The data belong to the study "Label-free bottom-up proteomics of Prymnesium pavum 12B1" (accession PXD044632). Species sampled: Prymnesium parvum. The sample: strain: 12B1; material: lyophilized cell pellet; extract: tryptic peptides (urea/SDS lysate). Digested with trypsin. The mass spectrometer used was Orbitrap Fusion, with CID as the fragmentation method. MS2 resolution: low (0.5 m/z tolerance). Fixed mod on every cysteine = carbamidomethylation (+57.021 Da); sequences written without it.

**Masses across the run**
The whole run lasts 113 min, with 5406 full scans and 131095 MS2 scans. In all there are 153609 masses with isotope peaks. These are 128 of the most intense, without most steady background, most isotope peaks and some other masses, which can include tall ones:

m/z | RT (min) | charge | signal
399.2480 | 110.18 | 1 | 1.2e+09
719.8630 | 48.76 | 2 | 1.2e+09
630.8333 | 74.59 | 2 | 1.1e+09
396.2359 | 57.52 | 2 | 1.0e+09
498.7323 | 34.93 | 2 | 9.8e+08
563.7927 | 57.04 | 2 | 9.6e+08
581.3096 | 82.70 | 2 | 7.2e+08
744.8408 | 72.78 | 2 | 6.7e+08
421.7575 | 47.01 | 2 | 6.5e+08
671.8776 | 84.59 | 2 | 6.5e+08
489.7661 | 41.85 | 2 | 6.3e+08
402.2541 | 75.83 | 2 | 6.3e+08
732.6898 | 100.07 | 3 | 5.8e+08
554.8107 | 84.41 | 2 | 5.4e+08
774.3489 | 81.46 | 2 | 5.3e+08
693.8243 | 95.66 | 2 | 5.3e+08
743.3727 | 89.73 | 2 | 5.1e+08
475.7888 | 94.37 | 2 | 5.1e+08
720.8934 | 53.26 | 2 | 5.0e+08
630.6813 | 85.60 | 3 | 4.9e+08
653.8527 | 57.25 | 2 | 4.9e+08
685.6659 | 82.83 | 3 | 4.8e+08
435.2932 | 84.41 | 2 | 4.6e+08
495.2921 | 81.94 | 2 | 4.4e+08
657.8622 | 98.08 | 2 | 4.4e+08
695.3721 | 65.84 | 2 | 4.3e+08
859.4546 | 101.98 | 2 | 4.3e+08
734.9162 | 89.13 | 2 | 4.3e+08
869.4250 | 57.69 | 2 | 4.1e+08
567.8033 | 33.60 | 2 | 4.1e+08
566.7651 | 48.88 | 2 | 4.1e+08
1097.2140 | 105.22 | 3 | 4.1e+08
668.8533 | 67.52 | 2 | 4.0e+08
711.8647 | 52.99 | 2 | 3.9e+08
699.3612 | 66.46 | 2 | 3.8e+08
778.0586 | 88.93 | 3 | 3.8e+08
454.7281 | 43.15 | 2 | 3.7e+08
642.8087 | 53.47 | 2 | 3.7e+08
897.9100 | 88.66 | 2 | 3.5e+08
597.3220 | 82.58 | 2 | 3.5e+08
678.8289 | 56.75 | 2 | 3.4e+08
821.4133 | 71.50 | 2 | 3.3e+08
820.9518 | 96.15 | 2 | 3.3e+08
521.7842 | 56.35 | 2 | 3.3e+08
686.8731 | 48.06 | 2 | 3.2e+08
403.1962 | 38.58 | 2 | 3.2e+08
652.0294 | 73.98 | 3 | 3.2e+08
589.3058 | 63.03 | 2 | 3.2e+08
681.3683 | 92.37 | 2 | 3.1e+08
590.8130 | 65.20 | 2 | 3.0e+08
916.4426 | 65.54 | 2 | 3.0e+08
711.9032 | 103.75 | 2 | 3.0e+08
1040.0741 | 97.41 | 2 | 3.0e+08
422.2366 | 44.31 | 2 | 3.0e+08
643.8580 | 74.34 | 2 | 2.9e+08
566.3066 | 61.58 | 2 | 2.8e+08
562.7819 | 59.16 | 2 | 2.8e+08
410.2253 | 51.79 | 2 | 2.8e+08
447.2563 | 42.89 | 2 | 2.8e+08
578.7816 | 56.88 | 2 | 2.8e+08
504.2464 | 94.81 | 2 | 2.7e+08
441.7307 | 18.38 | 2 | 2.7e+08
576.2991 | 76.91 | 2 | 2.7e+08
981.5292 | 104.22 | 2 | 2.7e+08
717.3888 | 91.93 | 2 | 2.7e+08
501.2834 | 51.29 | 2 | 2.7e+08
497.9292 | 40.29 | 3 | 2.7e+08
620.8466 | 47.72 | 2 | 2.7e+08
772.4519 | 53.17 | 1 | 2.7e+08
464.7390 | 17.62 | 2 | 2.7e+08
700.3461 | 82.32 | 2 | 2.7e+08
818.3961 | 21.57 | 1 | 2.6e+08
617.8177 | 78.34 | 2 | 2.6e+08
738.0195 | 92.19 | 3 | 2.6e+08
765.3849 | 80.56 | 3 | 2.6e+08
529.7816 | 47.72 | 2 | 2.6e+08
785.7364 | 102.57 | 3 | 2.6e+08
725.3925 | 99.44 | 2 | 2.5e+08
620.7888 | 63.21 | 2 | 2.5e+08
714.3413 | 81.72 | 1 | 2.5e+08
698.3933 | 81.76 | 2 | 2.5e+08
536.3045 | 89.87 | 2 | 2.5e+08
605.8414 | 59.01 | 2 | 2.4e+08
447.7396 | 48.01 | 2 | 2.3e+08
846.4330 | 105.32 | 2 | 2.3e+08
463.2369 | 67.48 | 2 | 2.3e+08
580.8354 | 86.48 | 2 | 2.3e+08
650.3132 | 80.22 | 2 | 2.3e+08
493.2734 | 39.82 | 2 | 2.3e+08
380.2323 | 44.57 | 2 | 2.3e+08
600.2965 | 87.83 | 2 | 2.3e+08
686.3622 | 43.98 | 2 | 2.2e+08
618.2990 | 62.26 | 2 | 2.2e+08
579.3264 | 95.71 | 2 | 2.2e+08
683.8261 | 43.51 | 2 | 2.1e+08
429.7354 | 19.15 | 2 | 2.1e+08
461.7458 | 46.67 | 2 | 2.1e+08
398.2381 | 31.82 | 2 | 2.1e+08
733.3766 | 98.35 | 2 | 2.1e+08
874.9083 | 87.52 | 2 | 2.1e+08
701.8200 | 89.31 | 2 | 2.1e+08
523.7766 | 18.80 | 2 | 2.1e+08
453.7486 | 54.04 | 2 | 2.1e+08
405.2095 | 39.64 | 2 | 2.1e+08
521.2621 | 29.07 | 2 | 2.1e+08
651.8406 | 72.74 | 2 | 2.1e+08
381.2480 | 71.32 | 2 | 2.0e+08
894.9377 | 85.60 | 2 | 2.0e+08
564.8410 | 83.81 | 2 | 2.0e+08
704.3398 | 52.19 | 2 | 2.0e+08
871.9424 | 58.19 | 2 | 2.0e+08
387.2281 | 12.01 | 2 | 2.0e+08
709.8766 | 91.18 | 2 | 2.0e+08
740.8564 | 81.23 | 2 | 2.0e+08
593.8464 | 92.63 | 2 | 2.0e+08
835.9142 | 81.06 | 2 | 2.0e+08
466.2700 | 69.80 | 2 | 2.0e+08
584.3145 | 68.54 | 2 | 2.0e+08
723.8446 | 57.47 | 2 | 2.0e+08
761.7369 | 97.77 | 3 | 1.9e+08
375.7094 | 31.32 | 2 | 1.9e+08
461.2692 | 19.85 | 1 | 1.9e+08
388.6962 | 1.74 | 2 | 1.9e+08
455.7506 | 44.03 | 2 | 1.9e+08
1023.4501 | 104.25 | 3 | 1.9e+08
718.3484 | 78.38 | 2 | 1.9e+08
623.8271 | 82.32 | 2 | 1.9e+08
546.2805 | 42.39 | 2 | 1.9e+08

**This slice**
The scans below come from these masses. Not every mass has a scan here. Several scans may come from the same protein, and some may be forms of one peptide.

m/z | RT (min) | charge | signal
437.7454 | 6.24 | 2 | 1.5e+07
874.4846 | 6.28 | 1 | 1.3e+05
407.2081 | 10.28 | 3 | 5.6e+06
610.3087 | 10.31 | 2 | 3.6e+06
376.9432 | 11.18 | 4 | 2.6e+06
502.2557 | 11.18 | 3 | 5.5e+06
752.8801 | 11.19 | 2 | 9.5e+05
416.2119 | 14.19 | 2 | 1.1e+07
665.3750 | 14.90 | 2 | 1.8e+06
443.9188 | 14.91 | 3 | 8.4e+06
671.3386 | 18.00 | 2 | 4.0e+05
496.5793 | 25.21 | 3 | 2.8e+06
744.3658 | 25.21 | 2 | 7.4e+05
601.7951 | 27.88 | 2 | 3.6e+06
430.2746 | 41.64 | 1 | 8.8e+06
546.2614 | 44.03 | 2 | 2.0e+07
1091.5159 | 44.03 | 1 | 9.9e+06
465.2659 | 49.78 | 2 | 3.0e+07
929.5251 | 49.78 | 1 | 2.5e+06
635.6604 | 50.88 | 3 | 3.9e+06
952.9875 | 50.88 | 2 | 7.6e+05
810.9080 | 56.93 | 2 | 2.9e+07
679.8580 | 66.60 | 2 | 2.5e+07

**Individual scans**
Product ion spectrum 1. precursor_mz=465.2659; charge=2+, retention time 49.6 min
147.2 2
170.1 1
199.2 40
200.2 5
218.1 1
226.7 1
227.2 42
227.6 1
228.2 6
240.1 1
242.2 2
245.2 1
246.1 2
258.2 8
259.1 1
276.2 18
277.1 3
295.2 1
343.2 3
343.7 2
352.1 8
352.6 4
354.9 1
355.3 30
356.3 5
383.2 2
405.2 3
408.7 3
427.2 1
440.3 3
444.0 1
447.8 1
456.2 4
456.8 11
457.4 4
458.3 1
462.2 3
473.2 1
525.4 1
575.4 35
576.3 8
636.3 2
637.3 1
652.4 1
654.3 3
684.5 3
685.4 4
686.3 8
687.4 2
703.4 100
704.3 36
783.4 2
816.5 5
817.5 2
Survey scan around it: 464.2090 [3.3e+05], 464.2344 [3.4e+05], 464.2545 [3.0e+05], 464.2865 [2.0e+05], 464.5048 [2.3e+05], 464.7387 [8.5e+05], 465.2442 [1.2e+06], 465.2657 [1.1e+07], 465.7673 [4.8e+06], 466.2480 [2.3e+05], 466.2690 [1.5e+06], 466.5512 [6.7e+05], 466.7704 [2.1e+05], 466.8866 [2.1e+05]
Fragment matches: 276.2: y2 +EK; 405.2: y3 +E; 462.2: y4 +G; 575.4: y5 +L; 703.4: y6 +Q; 352.1: y6^2; 816.5: y7 +L; 408.7: y7^2; 227.2: b2 +LL; 355.3: b3 +Q; 654.3: b6 +LGE; 258.2: y2-H2O; 685.4: y6-H2O; 686.3: y6-NH3; 343.2: y6-H2O^2; 199.2: a2; 440.3: a4; 456.2: parent-H2O^2; 356.3: b3 iso1; 576.3: y5 iso1; 687.4: y6-NH3 iso1; 704.3: y6 iso1; 817.5: y7 iso1
Likeliest peptide: LLQLGEEK
Est. probability: 99%
Protein: Crinkler (CRN) family protein (AB1Y20_007406, A0AB34IUX1)

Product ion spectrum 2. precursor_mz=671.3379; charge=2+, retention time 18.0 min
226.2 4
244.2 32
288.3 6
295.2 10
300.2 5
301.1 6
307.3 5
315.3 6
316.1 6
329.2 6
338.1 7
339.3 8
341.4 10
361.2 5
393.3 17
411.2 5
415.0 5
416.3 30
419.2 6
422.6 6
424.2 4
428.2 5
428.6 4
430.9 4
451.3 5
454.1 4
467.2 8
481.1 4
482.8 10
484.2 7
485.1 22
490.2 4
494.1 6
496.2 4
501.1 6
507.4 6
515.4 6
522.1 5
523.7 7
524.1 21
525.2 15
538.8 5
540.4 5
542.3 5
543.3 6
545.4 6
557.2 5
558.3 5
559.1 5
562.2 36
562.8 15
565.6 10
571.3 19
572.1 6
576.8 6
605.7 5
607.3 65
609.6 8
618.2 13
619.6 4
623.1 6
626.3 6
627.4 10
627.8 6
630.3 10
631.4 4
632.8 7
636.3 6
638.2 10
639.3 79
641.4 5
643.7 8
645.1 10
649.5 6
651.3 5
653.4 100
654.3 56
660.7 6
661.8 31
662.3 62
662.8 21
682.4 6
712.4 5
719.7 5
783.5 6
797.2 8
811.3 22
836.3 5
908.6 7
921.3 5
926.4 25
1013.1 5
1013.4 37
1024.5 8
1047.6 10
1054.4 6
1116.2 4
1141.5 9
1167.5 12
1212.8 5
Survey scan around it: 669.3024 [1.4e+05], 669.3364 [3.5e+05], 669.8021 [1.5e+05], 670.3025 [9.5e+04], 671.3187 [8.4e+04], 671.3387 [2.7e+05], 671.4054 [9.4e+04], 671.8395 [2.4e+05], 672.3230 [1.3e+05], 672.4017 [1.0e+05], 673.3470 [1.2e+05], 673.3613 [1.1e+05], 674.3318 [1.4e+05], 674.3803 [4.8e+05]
Fragment matches: 288.3: y2 +IR; 416.3: y3 +K; 545.4: y4 +E; 682.4: y5 +H; 811.3: y6 +E; 1013.4: y8 +SD; 1141.5: y9 +Q; 571.3: y9^2; 329.2: b3 +SLQ; 797.2: b7; 1054.4: b9 +EK; 1167.5: b10 +I; 301.1: a3; 926.4: y7 or b8; 662.3: parent-H2O^2
Likeliest peptide: SLQSDEHEKIR
Est. probability: 99%
Protein: Crinkler (CRN) family protein (AB1Y20_007406, A0AB34IUX1)

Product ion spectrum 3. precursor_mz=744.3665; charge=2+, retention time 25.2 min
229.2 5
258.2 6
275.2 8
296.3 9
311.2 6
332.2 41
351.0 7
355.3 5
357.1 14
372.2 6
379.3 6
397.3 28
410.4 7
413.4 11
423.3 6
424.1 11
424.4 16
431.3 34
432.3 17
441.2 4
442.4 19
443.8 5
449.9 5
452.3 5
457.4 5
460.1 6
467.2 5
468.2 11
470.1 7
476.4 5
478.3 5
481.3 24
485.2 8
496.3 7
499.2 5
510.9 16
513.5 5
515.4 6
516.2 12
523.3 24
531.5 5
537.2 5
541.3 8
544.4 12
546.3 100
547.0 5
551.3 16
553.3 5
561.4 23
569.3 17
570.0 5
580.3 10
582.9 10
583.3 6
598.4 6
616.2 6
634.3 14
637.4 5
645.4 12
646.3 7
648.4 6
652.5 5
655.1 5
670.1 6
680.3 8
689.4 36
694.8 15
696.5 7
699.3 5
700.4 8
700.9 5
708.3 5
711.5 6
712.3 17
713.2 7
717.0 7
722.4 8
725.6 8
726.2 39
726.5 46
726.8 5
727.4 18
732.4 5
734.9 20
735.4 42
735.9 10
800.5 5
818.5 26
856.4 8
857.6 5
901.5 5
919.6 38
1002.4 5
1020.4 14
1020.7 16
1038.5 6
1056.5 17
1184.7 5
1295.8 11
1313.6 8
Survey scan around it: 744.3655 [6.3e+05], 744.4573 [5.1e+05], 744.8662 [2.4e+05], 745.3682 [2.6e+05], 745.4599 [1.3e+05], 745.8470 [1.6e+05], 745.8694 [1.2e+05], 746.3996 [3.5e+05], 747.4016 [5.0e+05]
Fragment matches: 432.3: y3 +KER; 561.4: y4 +E; 689.4: y5 +K; 818.5: y6 +E; 919.6: y7 +T; 1020.7: y8 +T; 510.9: y8^2; 546.3: y9^2 +A; 397.3: b4; 468.2: b5 +A; 569.3: b6 +T; 1056.5: b10; 1184.7: b11 +K; 1313.6: b12 +E; 544.4: y4-NH3; 800.5: y6-H2O; 901.5: y7-H2O; 379.3: b4-H2O; 551.3: b6-H2O; 1038.5: b10-H2O; 1295.8: b12-H2O; 541.3: a6; 735.4: parent-H2O^2
Likeliest peptide: [Gln->pyro-Glu]-QIGDATTEKEKER
Est. probability: 99%
Protein: Crinkler (CRN) family protein (AB1Y20_007406, A0AB34IUX1)

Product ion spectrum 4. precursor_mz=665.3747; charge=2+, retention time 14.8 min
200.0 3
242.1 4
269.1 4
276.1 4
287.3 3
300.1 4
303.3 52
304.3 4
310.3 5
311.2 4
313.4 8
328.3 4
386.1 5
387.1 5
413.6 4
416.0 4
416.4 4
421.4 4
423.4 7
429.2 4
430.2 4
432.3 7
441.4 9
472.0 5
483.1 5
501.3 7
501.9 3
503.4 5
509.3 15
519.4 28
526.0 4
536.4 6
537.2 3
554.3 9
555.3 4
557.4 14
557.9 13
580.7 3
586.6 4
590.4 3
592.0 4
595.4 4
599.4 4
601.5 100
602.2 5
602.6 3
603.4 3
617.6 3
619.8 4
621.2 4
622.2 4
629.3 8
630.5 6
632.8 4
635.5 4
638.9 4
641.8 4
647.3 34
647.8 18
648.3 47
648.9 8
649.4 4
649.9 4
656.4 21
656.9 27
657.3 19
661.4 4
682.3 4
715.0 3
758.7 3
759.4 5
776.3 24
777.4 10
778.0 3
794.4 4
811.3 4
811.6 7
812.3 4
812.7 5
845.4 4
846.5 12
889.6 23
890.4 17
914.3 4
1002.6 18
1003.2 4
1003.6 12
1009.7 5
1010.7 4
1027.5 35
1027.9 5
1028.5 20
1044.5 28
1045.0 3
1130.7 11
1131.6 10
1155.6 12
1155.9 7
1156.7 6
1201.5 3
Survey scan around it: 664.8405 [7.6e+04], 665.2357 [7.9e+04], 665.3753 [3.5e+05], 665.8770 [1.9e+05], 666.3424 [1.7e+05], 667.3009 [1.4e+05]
Fragment matches: 303.3: y2 +KR; 432.3: y3 +E; 519.4: y4 +S; 648.3: y5 +E; 776.3: y6 +Q; 889.6: y7 +L; 1002.6: y8 +L; 1130.7: y9 +Q; 601.5: y10^2 +A; 328.3: b3 +KAQ; 441.4: b4 +L; 554.3: b5 +L; 811.6: b7 +QE; 1027.5: b9 +SE; 1155.6: b10 +K; 501.3: y4-H2O; 759.4: y6-NH3; 310.3: b3-H2O; 423.4: b4-H2O; 536.4: b5-H2O; 794.4: b7-NH3; 656.4: parent-H2O^2; 777.4: y6 iso1
Likeliest peptide: KAQLLQESEKR
Est. probability: 99%
Protein: Crinkler (CRN) family protein (AB1Y20_007406, A0AB34IUX1)

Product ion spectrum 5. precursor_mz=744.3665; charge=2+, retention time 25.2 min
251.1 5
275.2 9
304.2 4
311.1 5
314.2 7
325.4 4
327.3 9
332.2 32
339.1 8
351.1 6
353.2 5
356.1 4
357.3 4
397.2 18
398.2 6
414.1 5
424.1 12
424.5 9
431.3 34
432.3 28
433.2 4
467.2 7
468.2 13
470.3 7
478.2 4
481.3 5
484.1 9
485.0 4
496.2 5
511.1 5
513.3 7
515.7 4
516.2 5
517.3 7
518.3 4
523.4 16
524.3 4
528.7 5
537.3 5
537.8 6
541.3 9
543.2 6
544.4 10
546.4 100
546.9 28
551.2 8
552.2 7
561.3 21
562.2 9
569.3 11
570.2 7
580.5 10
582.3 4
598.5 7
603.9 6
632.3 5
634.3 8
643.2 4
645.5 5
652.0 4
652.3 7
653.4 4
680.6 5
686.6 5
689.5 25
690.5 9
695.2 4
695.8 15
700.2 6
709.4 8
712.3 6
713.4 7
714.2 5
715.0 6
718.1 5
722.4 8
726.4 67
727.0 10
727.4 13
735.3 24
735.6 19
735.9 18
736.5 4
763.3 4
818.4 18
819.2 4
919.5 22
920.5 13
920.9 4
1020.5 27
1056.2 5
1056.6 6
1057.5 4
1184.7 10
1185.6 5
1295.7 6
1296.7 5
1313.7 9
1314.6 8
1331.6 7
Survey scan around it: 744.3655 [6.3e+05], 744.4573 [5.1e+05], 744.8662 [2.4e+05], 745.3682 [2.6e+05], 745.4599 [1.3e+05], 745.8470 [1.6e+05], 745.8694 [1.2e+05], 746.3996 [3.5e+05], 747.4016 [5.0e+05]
The same precursor as scan 3 and at about the same time. Recurring here: that scan's b12, y3, y4, y5, y6, y7, y8 and y9^2.
Fragment matches: 304.2: y2 +ER; 432.3: y3 +K; 561.3: y4 +E; 689.5: y5 +K; 818.4: y6 +E; 919.5: y7 +T; 1020.5: y8 +T; 546.4: y9^2 +A; 603.9: y10^2 +D; 632.3: y11^2 +G; 397.2: b4; 468.2: b5 +A; 569.3: b6 +T; 1056.6: b10; 1184.7: b11 +K; 1313.7: b12 +E; 551.2: b6-H2O; 652.3: b7-H2O; 1295.7: b12-H2O; 541.3: a6; 735.3: parent-H2O^2; 398.2: b4 iso1; 433.2: y3 iso1; 562.2: y4 iso1; 690.5: y5 iso1; 920.5: y7 iso1; 1057.5: b10 iso1; 1185.6: b11 iso1; 1314.6: b12 iso1
Likeliest peptide: [Gln->pyro-Glu]-QIGDATTEKEKER
Est. probability: 99%
Protein: Crinkler (CRN) family protein (AB1Y20_007406, A0AB34IUX1)

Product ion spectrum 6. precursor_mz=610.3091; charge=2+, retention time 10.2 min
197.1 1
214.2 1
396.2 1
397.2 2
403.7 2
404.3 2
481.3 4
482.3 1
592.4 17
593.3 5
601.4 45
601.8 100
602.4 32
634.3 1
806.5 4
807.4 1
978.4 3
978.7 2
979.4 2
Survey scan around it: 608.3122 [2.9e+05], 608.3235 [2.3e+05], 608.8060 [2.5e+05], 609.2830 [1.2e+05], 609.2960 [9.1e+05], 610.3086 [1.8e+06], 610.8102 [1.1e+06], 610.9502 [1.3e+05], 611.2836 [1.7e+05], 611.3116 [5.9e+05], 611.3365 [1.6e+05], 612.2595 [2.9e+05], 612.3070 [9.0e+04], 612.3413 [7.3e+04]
Fragment matches: 404.3: y3 +KEK; 806.5: y7; 978.4: y9 +GD; 396.2: b4-H2O; 397.2: b4-NH3; 214.2: a2; 601.4: parent-H2O^2; 807.4: y7 iso1
Likeliest peptide: QIGDATTEKEK
Est. probability: 90%
Protein: Crinkler (CRN) family protein (AB1Y20_007406, A0AB34IUX1)

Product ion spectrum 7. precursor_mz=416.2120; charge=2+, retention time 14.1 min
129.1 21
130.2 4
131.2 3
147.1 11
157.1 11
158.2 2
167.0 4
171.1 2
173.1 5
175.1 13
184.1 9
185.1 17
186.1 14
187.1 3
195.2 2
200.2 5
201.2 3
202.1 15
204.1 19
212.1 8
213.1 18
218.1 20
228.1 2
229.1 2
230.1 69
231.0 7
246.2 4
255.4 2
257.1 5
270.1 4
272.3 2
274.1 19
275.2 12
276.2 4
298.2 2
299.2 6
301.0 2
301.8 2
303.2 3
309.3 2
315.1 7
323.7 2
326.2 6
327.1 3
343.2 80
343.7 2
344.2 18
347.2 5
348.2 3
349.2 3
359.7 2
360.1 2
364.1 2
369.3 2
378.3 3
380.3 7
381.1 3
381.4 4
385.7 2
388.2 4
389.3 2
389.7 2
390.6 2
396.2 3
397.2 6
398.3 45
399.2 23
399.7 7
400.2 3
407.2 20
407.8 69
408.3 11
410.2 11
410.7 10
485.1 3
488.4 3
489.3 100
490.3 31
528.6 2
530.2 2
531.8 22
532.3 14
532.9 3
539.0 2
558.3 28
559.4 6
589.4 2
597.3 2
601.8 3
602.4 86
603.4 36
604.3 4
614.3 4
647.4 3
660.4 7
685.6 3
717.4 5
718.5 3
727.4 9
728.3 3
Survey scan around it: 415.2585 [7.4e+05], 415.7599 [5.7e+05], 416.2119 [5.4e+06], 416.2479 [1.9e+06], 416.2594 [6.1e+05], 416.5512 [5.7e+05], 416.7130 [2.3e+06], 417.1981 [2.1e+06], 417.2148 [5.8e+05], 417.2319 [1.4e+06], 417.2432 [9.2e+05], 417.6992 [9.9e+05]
Fragment matches: 147.1: y1 +K; 218.1: y2 +A; 347.2: y3 +E; 489.3: y5 +AA; 602.4: y6 +I; 717.4: y7 +D; 230.1: b2 +ND; 343.2: b3 +I; 614.3: b6 +AAE; 129.1: y1-H2O; 200.2: y2-H2O; 212.1: b2-H2O; 213.1: b2-NH3; 326.2: b3-NH3; 396.2: b4-H2O; 397.2: b4-NH3; 597.3: b6-NH3; 202.1: a2; 407.2: parent-H2O^2; 490.3: y5 iso1; 603.4: y6 iso1
Likeliest peptide: NDIAAEAK
Est. probability: 80%
Protein: Crinkler (CRN) family protein (AB1Y20_007406, A0AB34IUX1), if the peptide is right

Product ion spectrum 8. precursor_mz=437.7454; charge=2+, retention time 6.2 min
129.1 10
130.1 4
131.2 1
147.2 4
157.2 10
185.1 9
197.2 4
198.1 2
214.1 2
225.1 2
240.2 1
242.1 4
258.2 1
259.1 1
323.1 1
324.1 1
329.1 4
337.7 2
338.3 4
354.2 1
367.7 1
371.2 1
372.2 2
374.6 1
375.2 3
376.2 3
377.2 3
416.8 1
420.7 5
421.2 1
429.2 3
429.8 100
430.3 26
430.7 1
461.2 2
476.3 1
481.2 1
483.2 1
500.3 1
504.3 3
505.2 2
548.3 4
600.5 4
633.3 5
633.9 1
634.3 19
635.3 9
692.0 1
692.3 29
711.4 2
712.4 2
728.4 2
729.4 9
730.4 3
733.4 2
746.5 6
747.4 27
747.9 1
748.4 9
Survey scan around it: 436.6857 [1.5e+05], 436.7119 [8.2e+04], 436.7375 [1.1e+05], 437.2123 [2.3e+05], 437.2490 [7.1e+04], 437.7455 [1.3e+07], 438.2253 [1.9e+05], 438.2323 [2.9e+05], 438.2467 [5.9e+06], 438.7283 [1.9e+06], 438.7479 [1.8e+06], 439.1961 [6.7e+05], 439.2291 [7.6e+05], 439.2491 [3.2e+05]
Fragment matches: 147.2: y1 +K; 375.2: y3 +VE; 504.3: y4 +E; 633.3: y5 +E; 746.5: y6 +I; 242.1: b2 +KI; 129.1: y1-H2O; 729.4: y6-NH3; 214.1: a2; 730.4: y6-NH3 iso1
Likeliest peptide: KIEEVEK
Est. probability: 90%
Protein: Crinkler (CRN) family protein (AB1Y20_007406, A0AB34IUX1)

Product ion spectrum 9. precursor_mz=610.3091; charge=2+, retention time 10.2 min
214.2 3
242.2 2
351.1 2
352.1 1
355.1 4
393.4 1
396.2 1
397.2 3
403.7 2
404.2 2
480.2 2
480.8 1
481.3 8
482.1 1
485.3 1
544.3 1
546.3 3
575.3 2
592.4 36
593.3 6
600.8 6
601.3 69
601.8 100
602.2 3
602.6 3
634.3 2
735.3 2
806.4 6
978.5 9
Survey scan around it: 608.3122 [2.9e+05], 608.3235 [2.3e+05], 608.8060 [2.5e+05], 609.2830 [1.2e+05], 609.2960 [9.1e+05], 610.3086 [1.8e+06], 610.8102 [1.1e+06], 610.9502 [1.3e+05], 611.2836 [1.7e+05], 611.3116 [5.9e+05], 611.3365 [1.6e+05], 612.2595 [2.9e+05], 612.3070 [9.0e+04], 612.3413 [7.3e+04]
The same precursor as scan 6 and at about the same time. Shared peaks include that scan's y3, y7 and y9.
Fragment matches: 404.2: y3 +KEK; 634.3: y5 +TE; 806.4: y7 +AT; 978.5: y9 +GD; 546.3: y10^2 +I; 242.2: b2 +QI; 485.3: b5 +GDA; 396.2: b4-H2O; 397.2: b4-NH3; 214.2: a2; 601.3: parent-H2O^2
Likeliest peptide: QIGDATTEKEK
Est. probability: 99%
Protein: Crinkler (CRN) family protein (AB1Y20_007406, A0AB34IUX1)

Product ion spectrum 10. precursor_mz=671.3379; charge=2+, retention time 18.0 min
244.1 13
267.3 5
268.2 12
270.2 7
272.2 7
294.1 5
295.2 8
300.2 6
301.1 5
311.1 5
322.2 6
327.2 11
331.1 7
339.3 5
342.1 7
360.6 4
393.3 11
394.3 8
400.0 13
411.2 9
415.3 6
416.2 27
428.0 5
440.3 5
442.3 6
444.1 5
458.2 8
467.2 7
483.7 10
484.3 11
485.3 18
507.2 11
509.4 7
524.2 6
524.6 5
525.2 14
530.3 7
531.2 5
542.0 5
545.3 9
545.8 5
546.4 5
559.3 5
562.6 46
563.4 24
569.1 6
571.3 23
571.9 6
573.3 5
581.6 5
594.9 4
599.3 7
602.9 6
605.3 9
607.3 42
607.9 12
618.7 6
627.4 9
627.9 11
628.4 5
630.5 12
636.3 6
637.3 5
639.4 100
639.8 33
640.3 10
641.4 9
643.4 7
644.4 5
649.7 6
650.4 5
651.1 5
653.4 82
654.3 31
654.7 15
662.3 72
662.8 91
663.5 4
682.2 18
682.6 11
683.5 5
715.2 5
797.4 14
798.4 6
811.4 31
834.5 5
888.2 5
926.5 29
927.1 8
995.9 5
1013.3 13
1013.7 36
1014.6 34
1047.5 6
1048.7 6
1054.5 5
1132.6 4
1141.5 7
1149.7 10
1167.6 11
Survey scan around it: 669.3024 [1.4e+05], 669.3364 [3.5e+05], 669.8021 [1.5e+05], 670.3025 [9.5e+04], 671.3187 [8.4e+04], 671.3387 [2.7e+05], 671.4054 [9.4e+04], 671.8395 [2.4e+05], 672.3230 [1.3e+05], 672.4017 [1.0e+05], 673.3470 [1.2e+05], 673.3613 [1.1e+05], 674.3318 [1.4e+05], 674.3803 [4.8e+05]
The same precursor as scan 2 and at about the same time. Shared peaks include that scan's b9, b10, y4, y5, y6, y8, y9 and y9^2.
Fragment matches: 545.3: y4; 682.2: y5 +H; 811.4: y6 +E; 1013.7: y8 +SD; 507.2: y8^2; 1141.5: y9 +Q; 571.3: y9^2; 627.9: y10^2 +L; 797.4: b7; 1054.5: b9 +EK; 1167.6: b10 +I; 270.2: y2-H2O; 311.1: b3-H2O; 1149.7: b10-H2O; 416.2: b4 or y3; 926.5: y7 or b8; 662.8: parent-H2O^2; 798.4: b7 iso1
Likeliest peptide: SLQSDEHEKIR
Est. probability: 99%
Protein: Crinkler (CRN) family protein (AB1Y20_007406, A0AB34IUX1)

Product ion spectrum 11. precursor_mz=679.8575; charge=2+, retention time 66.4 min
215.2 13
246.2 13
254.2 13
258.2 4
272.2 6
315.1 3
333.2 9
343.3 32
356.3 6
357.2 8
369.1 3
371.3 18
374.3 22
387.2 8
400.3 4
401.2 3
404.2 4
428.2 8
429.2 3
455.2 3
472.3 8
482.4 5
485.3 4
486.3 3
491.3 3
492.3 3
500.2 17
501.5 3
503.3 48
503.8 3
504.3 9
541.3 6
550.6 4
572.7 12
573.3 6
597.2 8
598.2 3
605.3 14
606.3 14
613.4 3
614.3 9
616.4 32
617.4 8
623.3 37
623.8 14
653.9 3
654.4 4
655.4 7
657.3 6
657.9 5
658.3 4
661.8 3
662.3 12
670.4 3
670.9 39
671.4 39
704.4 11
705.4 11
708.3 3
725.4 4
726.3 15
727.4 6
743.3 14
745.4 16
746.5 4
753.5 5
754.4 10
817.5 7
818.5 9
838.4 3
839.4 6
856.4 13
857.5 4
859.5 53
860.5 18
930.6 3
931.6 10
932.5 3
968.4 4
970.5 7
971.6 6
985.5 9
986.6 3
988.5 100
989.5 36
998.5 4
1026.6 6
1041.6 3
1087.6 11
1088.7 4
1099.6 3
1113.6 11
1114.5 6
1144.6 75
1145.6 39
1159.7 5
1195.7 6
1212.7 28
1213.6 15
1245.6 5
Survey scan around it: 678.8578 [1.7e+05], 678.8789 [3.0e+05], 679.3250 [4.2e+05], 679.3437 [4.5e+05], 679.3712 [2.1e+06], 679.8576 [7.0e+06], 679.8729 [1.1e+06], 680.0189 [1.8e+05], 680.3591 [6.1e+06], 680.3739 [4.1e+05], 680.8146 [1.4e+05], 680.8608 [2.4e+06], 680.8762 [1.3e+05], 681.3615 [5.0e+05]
Fragment matches: 246.2: y2 +VK; 374.3: y3 +Q; 503.3: y4 +E; 616.4: y5 +I; 745.4: y6 +E; 859.5: y7 +N; 988.5: y8 +E; 1087.6: y9 +V; 1144.6: y10 +G; 572.7: y10^2; 1245.6: y11 +T; 623.3: y11^2; 215.2: b2 +IT; 272.2: b3 +G; 371.3: b4 +V; 500.2: b5 +E; 614.3: b6 +N; 743.3: b7 +E; 856.4: b8 +I; 985.5: b9 +E; 1113.6: b10 +Q; 1212.7: b11 +V; 356.3: y3-H2O; 357.2: y3-NH3; 485.3: y4-H2O; 970.5: y8-H2O; 254.2: b3-H2O; 482.4: b5-H2O; 597.2: b6-NH3; 725.4: b7-H2O; 726.3: b7-NH3; 838.4: b8-H2O; 839.4: b8-NH3; 1195.7: b11-NH3; 343.3: a4; 472.3: a5; 670.9: parent-H2O^2; 598.2: b6-NH3 iso1; 617.4: y5 iso1; 746.5: y6 iso1; 857.5: b8 iso1; 860.5: y7 iso1; 986.6: b9 iso1; 989.5: y8 iso1; 1088.7: y9 iso1; 1114.5: b10 iso1; 1145.6: y10 iso1; 1213.6: b11 iso1
Likeliest peptide: ITGVENEIEQVK
Est. probability: 99%
Protein: Crinkler (CRN) family protein (AB1Y20_007406, A0AB34IUX1)

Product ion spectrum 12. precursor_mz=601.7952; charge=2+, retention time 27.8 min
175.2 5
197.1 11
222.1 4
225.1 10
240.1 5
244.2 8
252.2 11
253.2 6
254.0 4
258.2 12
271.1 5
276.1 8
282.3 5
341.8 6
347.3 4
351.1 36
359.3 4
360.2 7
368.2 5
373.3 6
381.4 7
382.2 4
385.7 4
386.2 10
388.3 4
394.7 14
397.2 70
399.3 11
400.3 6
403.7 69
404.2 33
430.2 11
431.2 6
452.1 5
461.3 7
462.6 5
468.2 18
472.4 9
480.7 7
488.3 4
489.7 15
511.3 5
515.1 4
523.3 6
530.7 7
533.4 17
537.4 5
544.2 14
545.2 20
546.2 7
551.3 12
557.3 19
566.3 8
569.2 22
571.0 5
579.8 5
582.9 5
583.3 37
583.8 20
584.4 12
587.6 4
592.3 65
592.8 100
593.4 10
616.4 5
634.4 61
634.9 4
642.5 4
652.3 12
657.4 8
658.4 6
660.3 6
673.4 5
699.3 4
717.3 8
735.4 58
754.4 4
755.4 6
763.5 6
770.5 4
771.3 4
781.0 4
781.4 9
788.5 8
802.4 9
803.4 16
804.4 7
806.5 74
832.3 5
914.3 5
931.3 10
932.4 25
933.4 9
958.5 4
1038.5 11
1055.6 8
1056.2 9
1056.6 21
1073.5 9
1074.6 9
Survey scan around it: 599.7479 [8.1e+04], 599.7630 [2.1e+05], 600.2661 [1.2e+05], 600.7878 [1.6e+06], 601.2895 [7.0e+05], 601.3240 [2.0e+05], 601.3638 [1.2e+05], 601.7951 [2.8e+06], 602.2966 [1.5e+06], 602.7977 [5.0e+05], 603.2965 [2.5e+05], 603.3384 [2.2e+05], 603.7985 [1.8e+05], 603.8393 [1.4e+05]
Relative to scan 9, the neutral mass is about 17.03 Da lighter. The peaks in common include scan 9's y3, y5 and y7. Moved by the same mass: that scan's b2 to 225.1, b5 to 468.2.
Fragment matches: 276.1: y2 +EK; 404.2: y3 +K; 533.4: y4 +E; 634.4: y5 +T; 735.4: y6 +T; 368.2: y6^2; 806.5: y7 +A; 403.7: y7^2; 461.3: y8^2 +D; 489.7: y9^2 +G; 225.1: b2 +[Gln->pyro-Glu]-QI; 282.3: b3 +G; 397.2: b4 +D; 468.2: b5 +A; 569.2: b6 +T; 1056.6: b10; 258.2: y2-H2O; 386.2: y3-H2O; 616.4: y5-H2O; 788.5: y7-H2O; 1074.6: y10-NH3; 551.3: b6-H2O; 652.3: b7-H2O; 781.4: b8-H2O; 1038.5: b10-H2O; 197.1: a2; 592.8: parent-H2O^2
Likeliest peptide: [Gln->pyro-Glu]-QIGDATTEKEK
Est. probability: 99%
Protein: Crinkler (CRN) family protein (AB1Y20_007406, A0AB34IUX1)

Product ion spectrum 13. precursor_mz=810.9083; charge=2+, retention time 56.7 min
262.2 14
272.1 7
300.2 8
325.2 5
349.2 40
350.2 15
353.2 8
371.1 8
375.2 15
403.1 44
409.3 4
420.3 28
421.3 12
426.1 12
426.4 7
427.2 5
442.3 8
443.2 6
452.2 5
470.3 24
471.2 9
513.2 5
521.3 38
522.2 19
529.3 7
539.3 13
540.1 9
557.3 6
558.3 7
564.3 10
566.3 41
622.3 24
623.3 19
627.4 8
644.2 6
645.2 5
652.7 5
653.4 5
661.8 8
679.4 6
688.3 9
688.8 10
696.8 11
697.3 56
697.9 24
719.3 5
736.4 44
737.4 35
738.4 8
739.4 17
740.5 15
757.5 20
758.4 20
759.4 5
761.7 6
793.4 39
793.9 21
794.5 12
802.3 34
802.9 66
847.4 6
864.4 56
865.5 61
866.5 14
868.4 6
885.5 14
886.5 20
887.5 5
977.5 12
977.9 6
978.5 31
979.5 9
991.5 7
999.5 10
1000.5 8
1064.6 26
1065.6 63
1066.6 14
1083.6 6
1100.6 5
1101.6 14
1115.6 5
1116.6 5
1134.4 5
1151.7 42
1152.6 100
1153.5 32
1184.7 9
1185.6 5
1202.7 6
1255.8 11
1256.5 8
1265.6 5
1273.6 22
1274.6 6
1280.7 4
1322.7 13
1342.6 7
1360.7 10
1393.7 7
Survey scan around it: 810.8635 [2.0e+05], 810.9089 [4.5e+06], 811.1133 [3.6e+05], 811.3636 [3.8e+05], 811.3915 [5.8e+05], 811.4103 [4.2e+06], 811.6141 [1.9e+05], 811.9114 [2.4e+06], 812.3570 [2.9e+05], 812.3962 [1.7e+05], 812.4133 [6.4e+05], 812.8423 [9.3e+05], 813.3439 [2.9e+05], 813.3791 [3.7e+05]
Fragment matches: 262.2: y2 +SR; 349.2: y3 +S; 420.3: y4 +A; 521.3: y5 +T; 622.3: y6 +T; 736.4: y7 +N; 864.4: y8 +Q; 977.5: y9 +L; 1064.6: y10 +S; 1151.7: y11 +S; 697.3: y14^2 +AGL; 300.2: b3 +VEA; 470.3: b5 +GL; 557.3: b6 +S; 644.2: b7 +S; 757.5: b8 +L; 885.5: b9 +Q; 999.5: b10 +N; 1100.6: b11 +T; 719.3: y7-NH3; 847.4: y8-NH3; 452.2: b5-H2O; 539.3: b6-H2O; 627.4: b7-NH3; 739.4: b8-H2O; 868.4: b9-NH3; 1083.6: b11-NH3; 1184.7: b12-NH3; 272.1: a3; 442.3: a5; 529.3: a6; 802.3: parent-H2O^2; 471.2: b5 iso1; 1000.5: b10 iso1; 1185.6: b12-NH3 iso1
Likeliest peptide: VEAGLSSLQNTTASSR
Est. probability: 99%
Protein: Crinkler (CRN) family protein (AB1Y20_007406, A0AB34IUX1)

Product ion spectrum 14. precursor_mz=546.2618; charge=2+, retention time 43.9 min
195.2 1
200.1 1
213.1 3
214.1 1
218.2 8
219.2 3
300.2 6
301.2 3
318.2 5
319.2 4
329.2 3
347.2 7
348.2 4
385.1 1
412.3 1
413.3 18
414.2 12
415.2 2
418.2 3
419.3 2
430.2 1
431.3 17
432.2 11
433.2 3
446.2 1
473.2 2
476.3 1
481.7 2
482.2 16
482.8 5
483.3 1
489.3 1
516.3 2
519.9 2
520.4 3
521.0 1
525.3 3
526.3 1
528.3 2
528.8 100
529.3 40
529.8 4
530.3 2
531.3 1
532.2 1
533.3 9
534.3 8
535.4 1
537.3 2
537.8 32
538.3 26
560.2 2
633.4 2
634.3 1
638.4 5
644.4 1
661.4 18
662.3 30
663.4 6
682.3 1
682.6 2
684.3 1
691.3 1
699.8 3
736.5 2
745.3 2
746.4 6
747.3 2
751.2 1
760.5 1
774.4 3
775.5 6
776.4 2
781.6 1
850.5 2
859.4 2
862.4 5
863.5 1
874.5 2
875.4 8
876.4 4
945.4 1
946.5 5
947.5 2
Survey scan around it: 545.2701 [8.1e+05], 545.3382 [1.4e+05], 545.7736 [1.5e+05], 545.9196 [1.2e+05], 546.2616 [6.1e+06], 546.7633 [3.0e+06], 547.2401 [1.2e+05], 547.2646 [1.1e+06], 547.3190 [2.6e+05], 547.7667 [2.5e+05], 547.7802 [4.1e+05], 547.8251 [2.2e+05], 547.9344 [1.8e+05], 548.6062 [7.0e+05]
Fragment matches: 218.2: y2 +AK; 347.2: y3 +E; 418.2: y4 +A; 533.3: y5 +D; 661.4: y6 +Q; 774.4: y7 +L; 482.2: y9^2 +TS; 318.2: b3 +[Acetyl]-STS; 431.3: b4 +L; 745.3: b7 +QDA; 874.5: b8 +E; 329.2: y3-H2O; 213.1: b2-H2O; 300.2: b3-H2O; 413.3: b4-H2O
Likeliest peptide: [Acetyl]-STSLQDAEAK
Est. probability: 99%
Protein: Crinkler (CRN) family protein (AB1Y20_007406, A0AB34IUX1)

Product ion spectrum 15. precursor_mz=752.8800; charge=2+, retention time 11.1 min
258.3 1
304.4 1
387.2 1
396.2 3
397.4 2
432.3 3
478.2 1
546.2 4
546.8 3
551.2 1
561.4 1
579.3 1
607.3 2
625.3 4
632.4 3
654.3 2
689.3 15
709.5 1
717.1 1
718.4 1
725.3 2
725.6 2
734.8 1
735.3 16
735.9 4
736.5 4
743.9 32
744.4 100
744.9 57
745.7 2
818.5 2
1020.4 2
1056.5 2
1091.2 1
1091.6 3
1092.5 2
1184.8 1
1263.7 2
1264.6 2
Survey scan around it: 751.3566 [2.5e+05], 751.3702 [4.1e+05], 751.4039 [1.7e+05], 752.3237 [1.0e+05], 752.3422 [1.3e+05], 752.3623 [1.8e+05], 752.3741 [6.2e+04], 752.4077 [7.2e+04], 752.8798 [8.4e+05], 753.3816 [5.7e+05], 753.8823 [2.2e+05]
Against scan 3, this peptide measures about 17.03 Da heavier. The peaks in common include that scan's y3, y5, y6, y8 and y9^2.
Fragment matches: 432.3: y3 +KER; 689.3: y5 +KE; 818.5: y6 +E; 1020.4: y8 +TT; 1091.6: y9 +A; 546.2: y9^2; 1263.7: y11 +GD; 632.4: y11^2; 396.2: b4-H2O; 1056.5: b10-NH3; 743.9: parent-H2O^2; 1092.5: y9 iso1; 1264.6: y11 iso1
Likeliest peptide: QIGDATTEKEKER
Est. probability: 99%
Protein: Crinkler (CRN) family protein (AB1Y20_007406, A0AB34IUX1)

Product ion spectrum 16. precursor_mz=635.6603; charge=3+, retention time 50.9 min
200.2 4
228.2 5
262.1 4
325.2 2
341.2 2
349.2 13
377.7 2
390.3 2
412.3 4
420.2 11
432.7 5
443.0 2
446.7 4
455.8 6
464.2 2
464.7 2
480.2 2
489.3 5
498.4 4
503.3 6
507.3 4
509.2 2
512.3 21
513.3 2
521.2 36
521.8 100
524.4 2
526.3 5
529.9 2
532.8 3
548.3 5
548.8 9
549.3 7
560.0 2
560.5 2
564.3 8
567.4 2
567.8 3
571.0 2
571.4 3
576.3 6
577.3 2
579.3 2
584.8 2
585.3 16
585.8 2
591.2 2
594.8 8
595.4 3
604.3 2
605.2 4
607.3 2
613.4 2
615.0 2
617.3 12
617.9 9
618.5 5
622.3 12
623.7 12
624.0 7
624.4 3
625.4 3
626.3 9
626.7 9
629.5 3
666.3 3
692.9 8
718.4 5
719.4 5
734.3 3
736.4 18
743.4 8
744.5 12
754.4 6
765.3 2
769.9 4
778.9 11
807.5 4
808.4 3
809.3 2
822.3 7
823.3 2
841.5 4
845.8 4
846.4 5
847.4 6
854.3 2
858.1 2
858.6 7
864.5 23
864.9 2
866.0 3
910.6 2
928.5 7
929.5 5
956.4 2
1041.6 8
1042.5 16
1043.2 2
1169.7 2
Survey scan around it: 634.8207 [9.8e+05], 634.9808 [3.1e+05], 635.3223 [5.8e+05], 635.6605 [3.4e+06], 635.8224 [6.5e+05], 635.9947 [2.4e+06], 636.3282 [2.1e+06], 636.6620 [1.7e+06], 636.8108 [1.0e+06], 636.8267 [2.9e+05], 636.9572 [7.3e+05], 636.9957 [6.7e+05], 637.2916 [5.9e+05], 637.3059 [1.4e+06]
Against scan 13, this peptide measures about 284.16 Da heavier. Recurring here: that scan's y2, y3, y4, y5, y6 and y8. Shifted by that mass: that scan's b5 to 754.4 (b7 here), b6 to 841.5 (b8 here), b7 to 928.5 (b9 here), b8 to 1041.6 (b10 here), b9 to 1169.7 (b11 here).
Fragment matches: 262.1: y2 +SR; 349.2: y3 +S; 420.2: y4 +A; 521.2: y5 +T; 622.3: y6 +T; 864.5: y8 +QN; 489.3: y9^2 +L; 532.8: y10^2 +S; 754.4: b7; 841.5: b8 +S; 928.5: b9 +S; 1041.6: b10 +L; 1169.7: b11 +Q; 585.3: b11^2; 692.9: b13^2 +NT; 743.4: b14^2 +T; 778.9: b15^2 +A; 866.0: b17^2 +SS; 503.3: y5-H2O; 605.2: y6-NH3; 847.4: y8-NH3; 623.7: y12-H2O^2; 512.3: b10-H2O^2; 736.4: y7 or b7-H2O
Likeliest peptide: QRVEAGLSSLQNTTASSR
Est. probability: 98%
Protein: Crinkler (CRN) family protein (AB1Y20_007406, A0AB34IUX1)

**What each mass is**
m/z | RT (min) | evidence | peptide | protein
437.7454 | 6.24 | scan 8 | KIEEVEK | Crinkler (CRN) family protein (A0AB34IUX1)
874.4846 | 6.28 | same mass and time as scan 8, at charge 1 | KIEEVEK | Crinkler (CRN) family protein (A0AB34IUX1)
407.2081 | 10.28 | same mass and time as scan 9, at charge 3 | QIGDATTEKEK | Crinkler (CRN) family protein (A0AB34IUX1)
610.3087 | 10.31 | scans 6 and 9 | QIGDATTEKEK | Crinkler (CRN) family protein (A0AB34IUX1)
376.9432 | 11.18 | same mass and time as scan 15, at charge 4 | QIGDATTEKEKER | Crinkler (CRN) family protein (A0AB34IUX1)
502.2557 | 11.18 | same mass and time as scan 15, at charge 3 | QIGDATTEKEKER | Crinkler (CRN) family protein (A0AB34IUX1)
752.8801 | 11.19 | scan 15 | QIGDATTEKEKER | Crinkler (CRN) family protein (A0AB34IUX1)
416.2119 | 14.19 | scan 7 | NDIAAEAK (uncertain) | Crinkler (CRN) family protein (A0AB34IUX1), if the peptide is right
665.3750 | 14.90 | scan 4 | KAQLLQESEKR | Crinkler (CRN) family protein (A0AB34IUX1)
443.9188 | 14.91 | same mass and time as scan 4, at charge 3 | KAQLLQESEKR | Crinkler (CRN) family protein (A0AB34IUX1)
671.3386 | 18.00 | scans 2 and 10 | SLQSDEHEKIR | Crinkler (CRN) family protein (A0AB34IUX1)
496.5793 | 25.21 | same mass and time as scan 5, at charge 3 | [Gln->pyro-Glu]-QIGDATTEKEKER | Crinkler (CRN) family protein (A0AB34IUX1)
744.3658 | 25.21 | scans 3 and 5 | [Gln->pyro-Glu]-QIGDATTEKEKER | Crinkler (CRN) family protein (A0AB34IUX1)
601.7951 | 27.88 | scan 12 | [Gln->pyro-Glu]-QIGDATTEKEK | Crinkler (CRN) family protein (A0AB34IUX1)
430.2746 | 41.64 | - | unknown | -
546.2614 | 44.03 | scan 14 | [Acetyl]-STSLQDAEAK | Crinkler (CRN) family protein (A0AB34IUX1)
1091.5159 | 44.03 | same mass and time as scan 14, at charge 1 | [Acetyl]-STSLQDAEAK | Crinkler (CRN) family protein (A0AB34IUX1)
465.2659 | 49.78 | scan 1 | LLQLGEEK | Crinkler (CRN) family protein (A0AB34IUX1)
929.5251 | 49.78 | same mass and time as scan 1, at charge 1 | LLQLGEEK | Crinkler (CRN) family protein (A0AB34IUX1)
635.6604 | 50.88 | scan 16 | QRVEAGLSSLQNTTASSR | Crinkler (CRN) family protein (A0AB34IUX1)
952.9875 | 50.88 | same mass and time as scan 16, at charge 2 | QRVEAGLSSLQNTTASSR | Crinkler (CRN) family protein (A0AB34IUX1)
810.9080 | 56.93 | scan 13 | VEAGLSSLQNTTASSR | Crinkler (CRN) family protein (A0AB34IUX1)
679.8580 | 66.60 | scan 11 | ITGVENEIEQVK | Crinkler (CRN) family protein (A0AB34IUX1)

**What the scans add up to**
- Scans 1, 2, 3, 4, 5, 6, 8, 9, 10, 11, 12, 13, 14, 15 and 16: 10 peptides of Crinkler (CRN) family protein (AB1Y20_007406, A0AB34IUX1). These scans cover residues 2-23, 52-71, 97-133 and 225-235 of its 686 residues. Scan 7 may belong here too.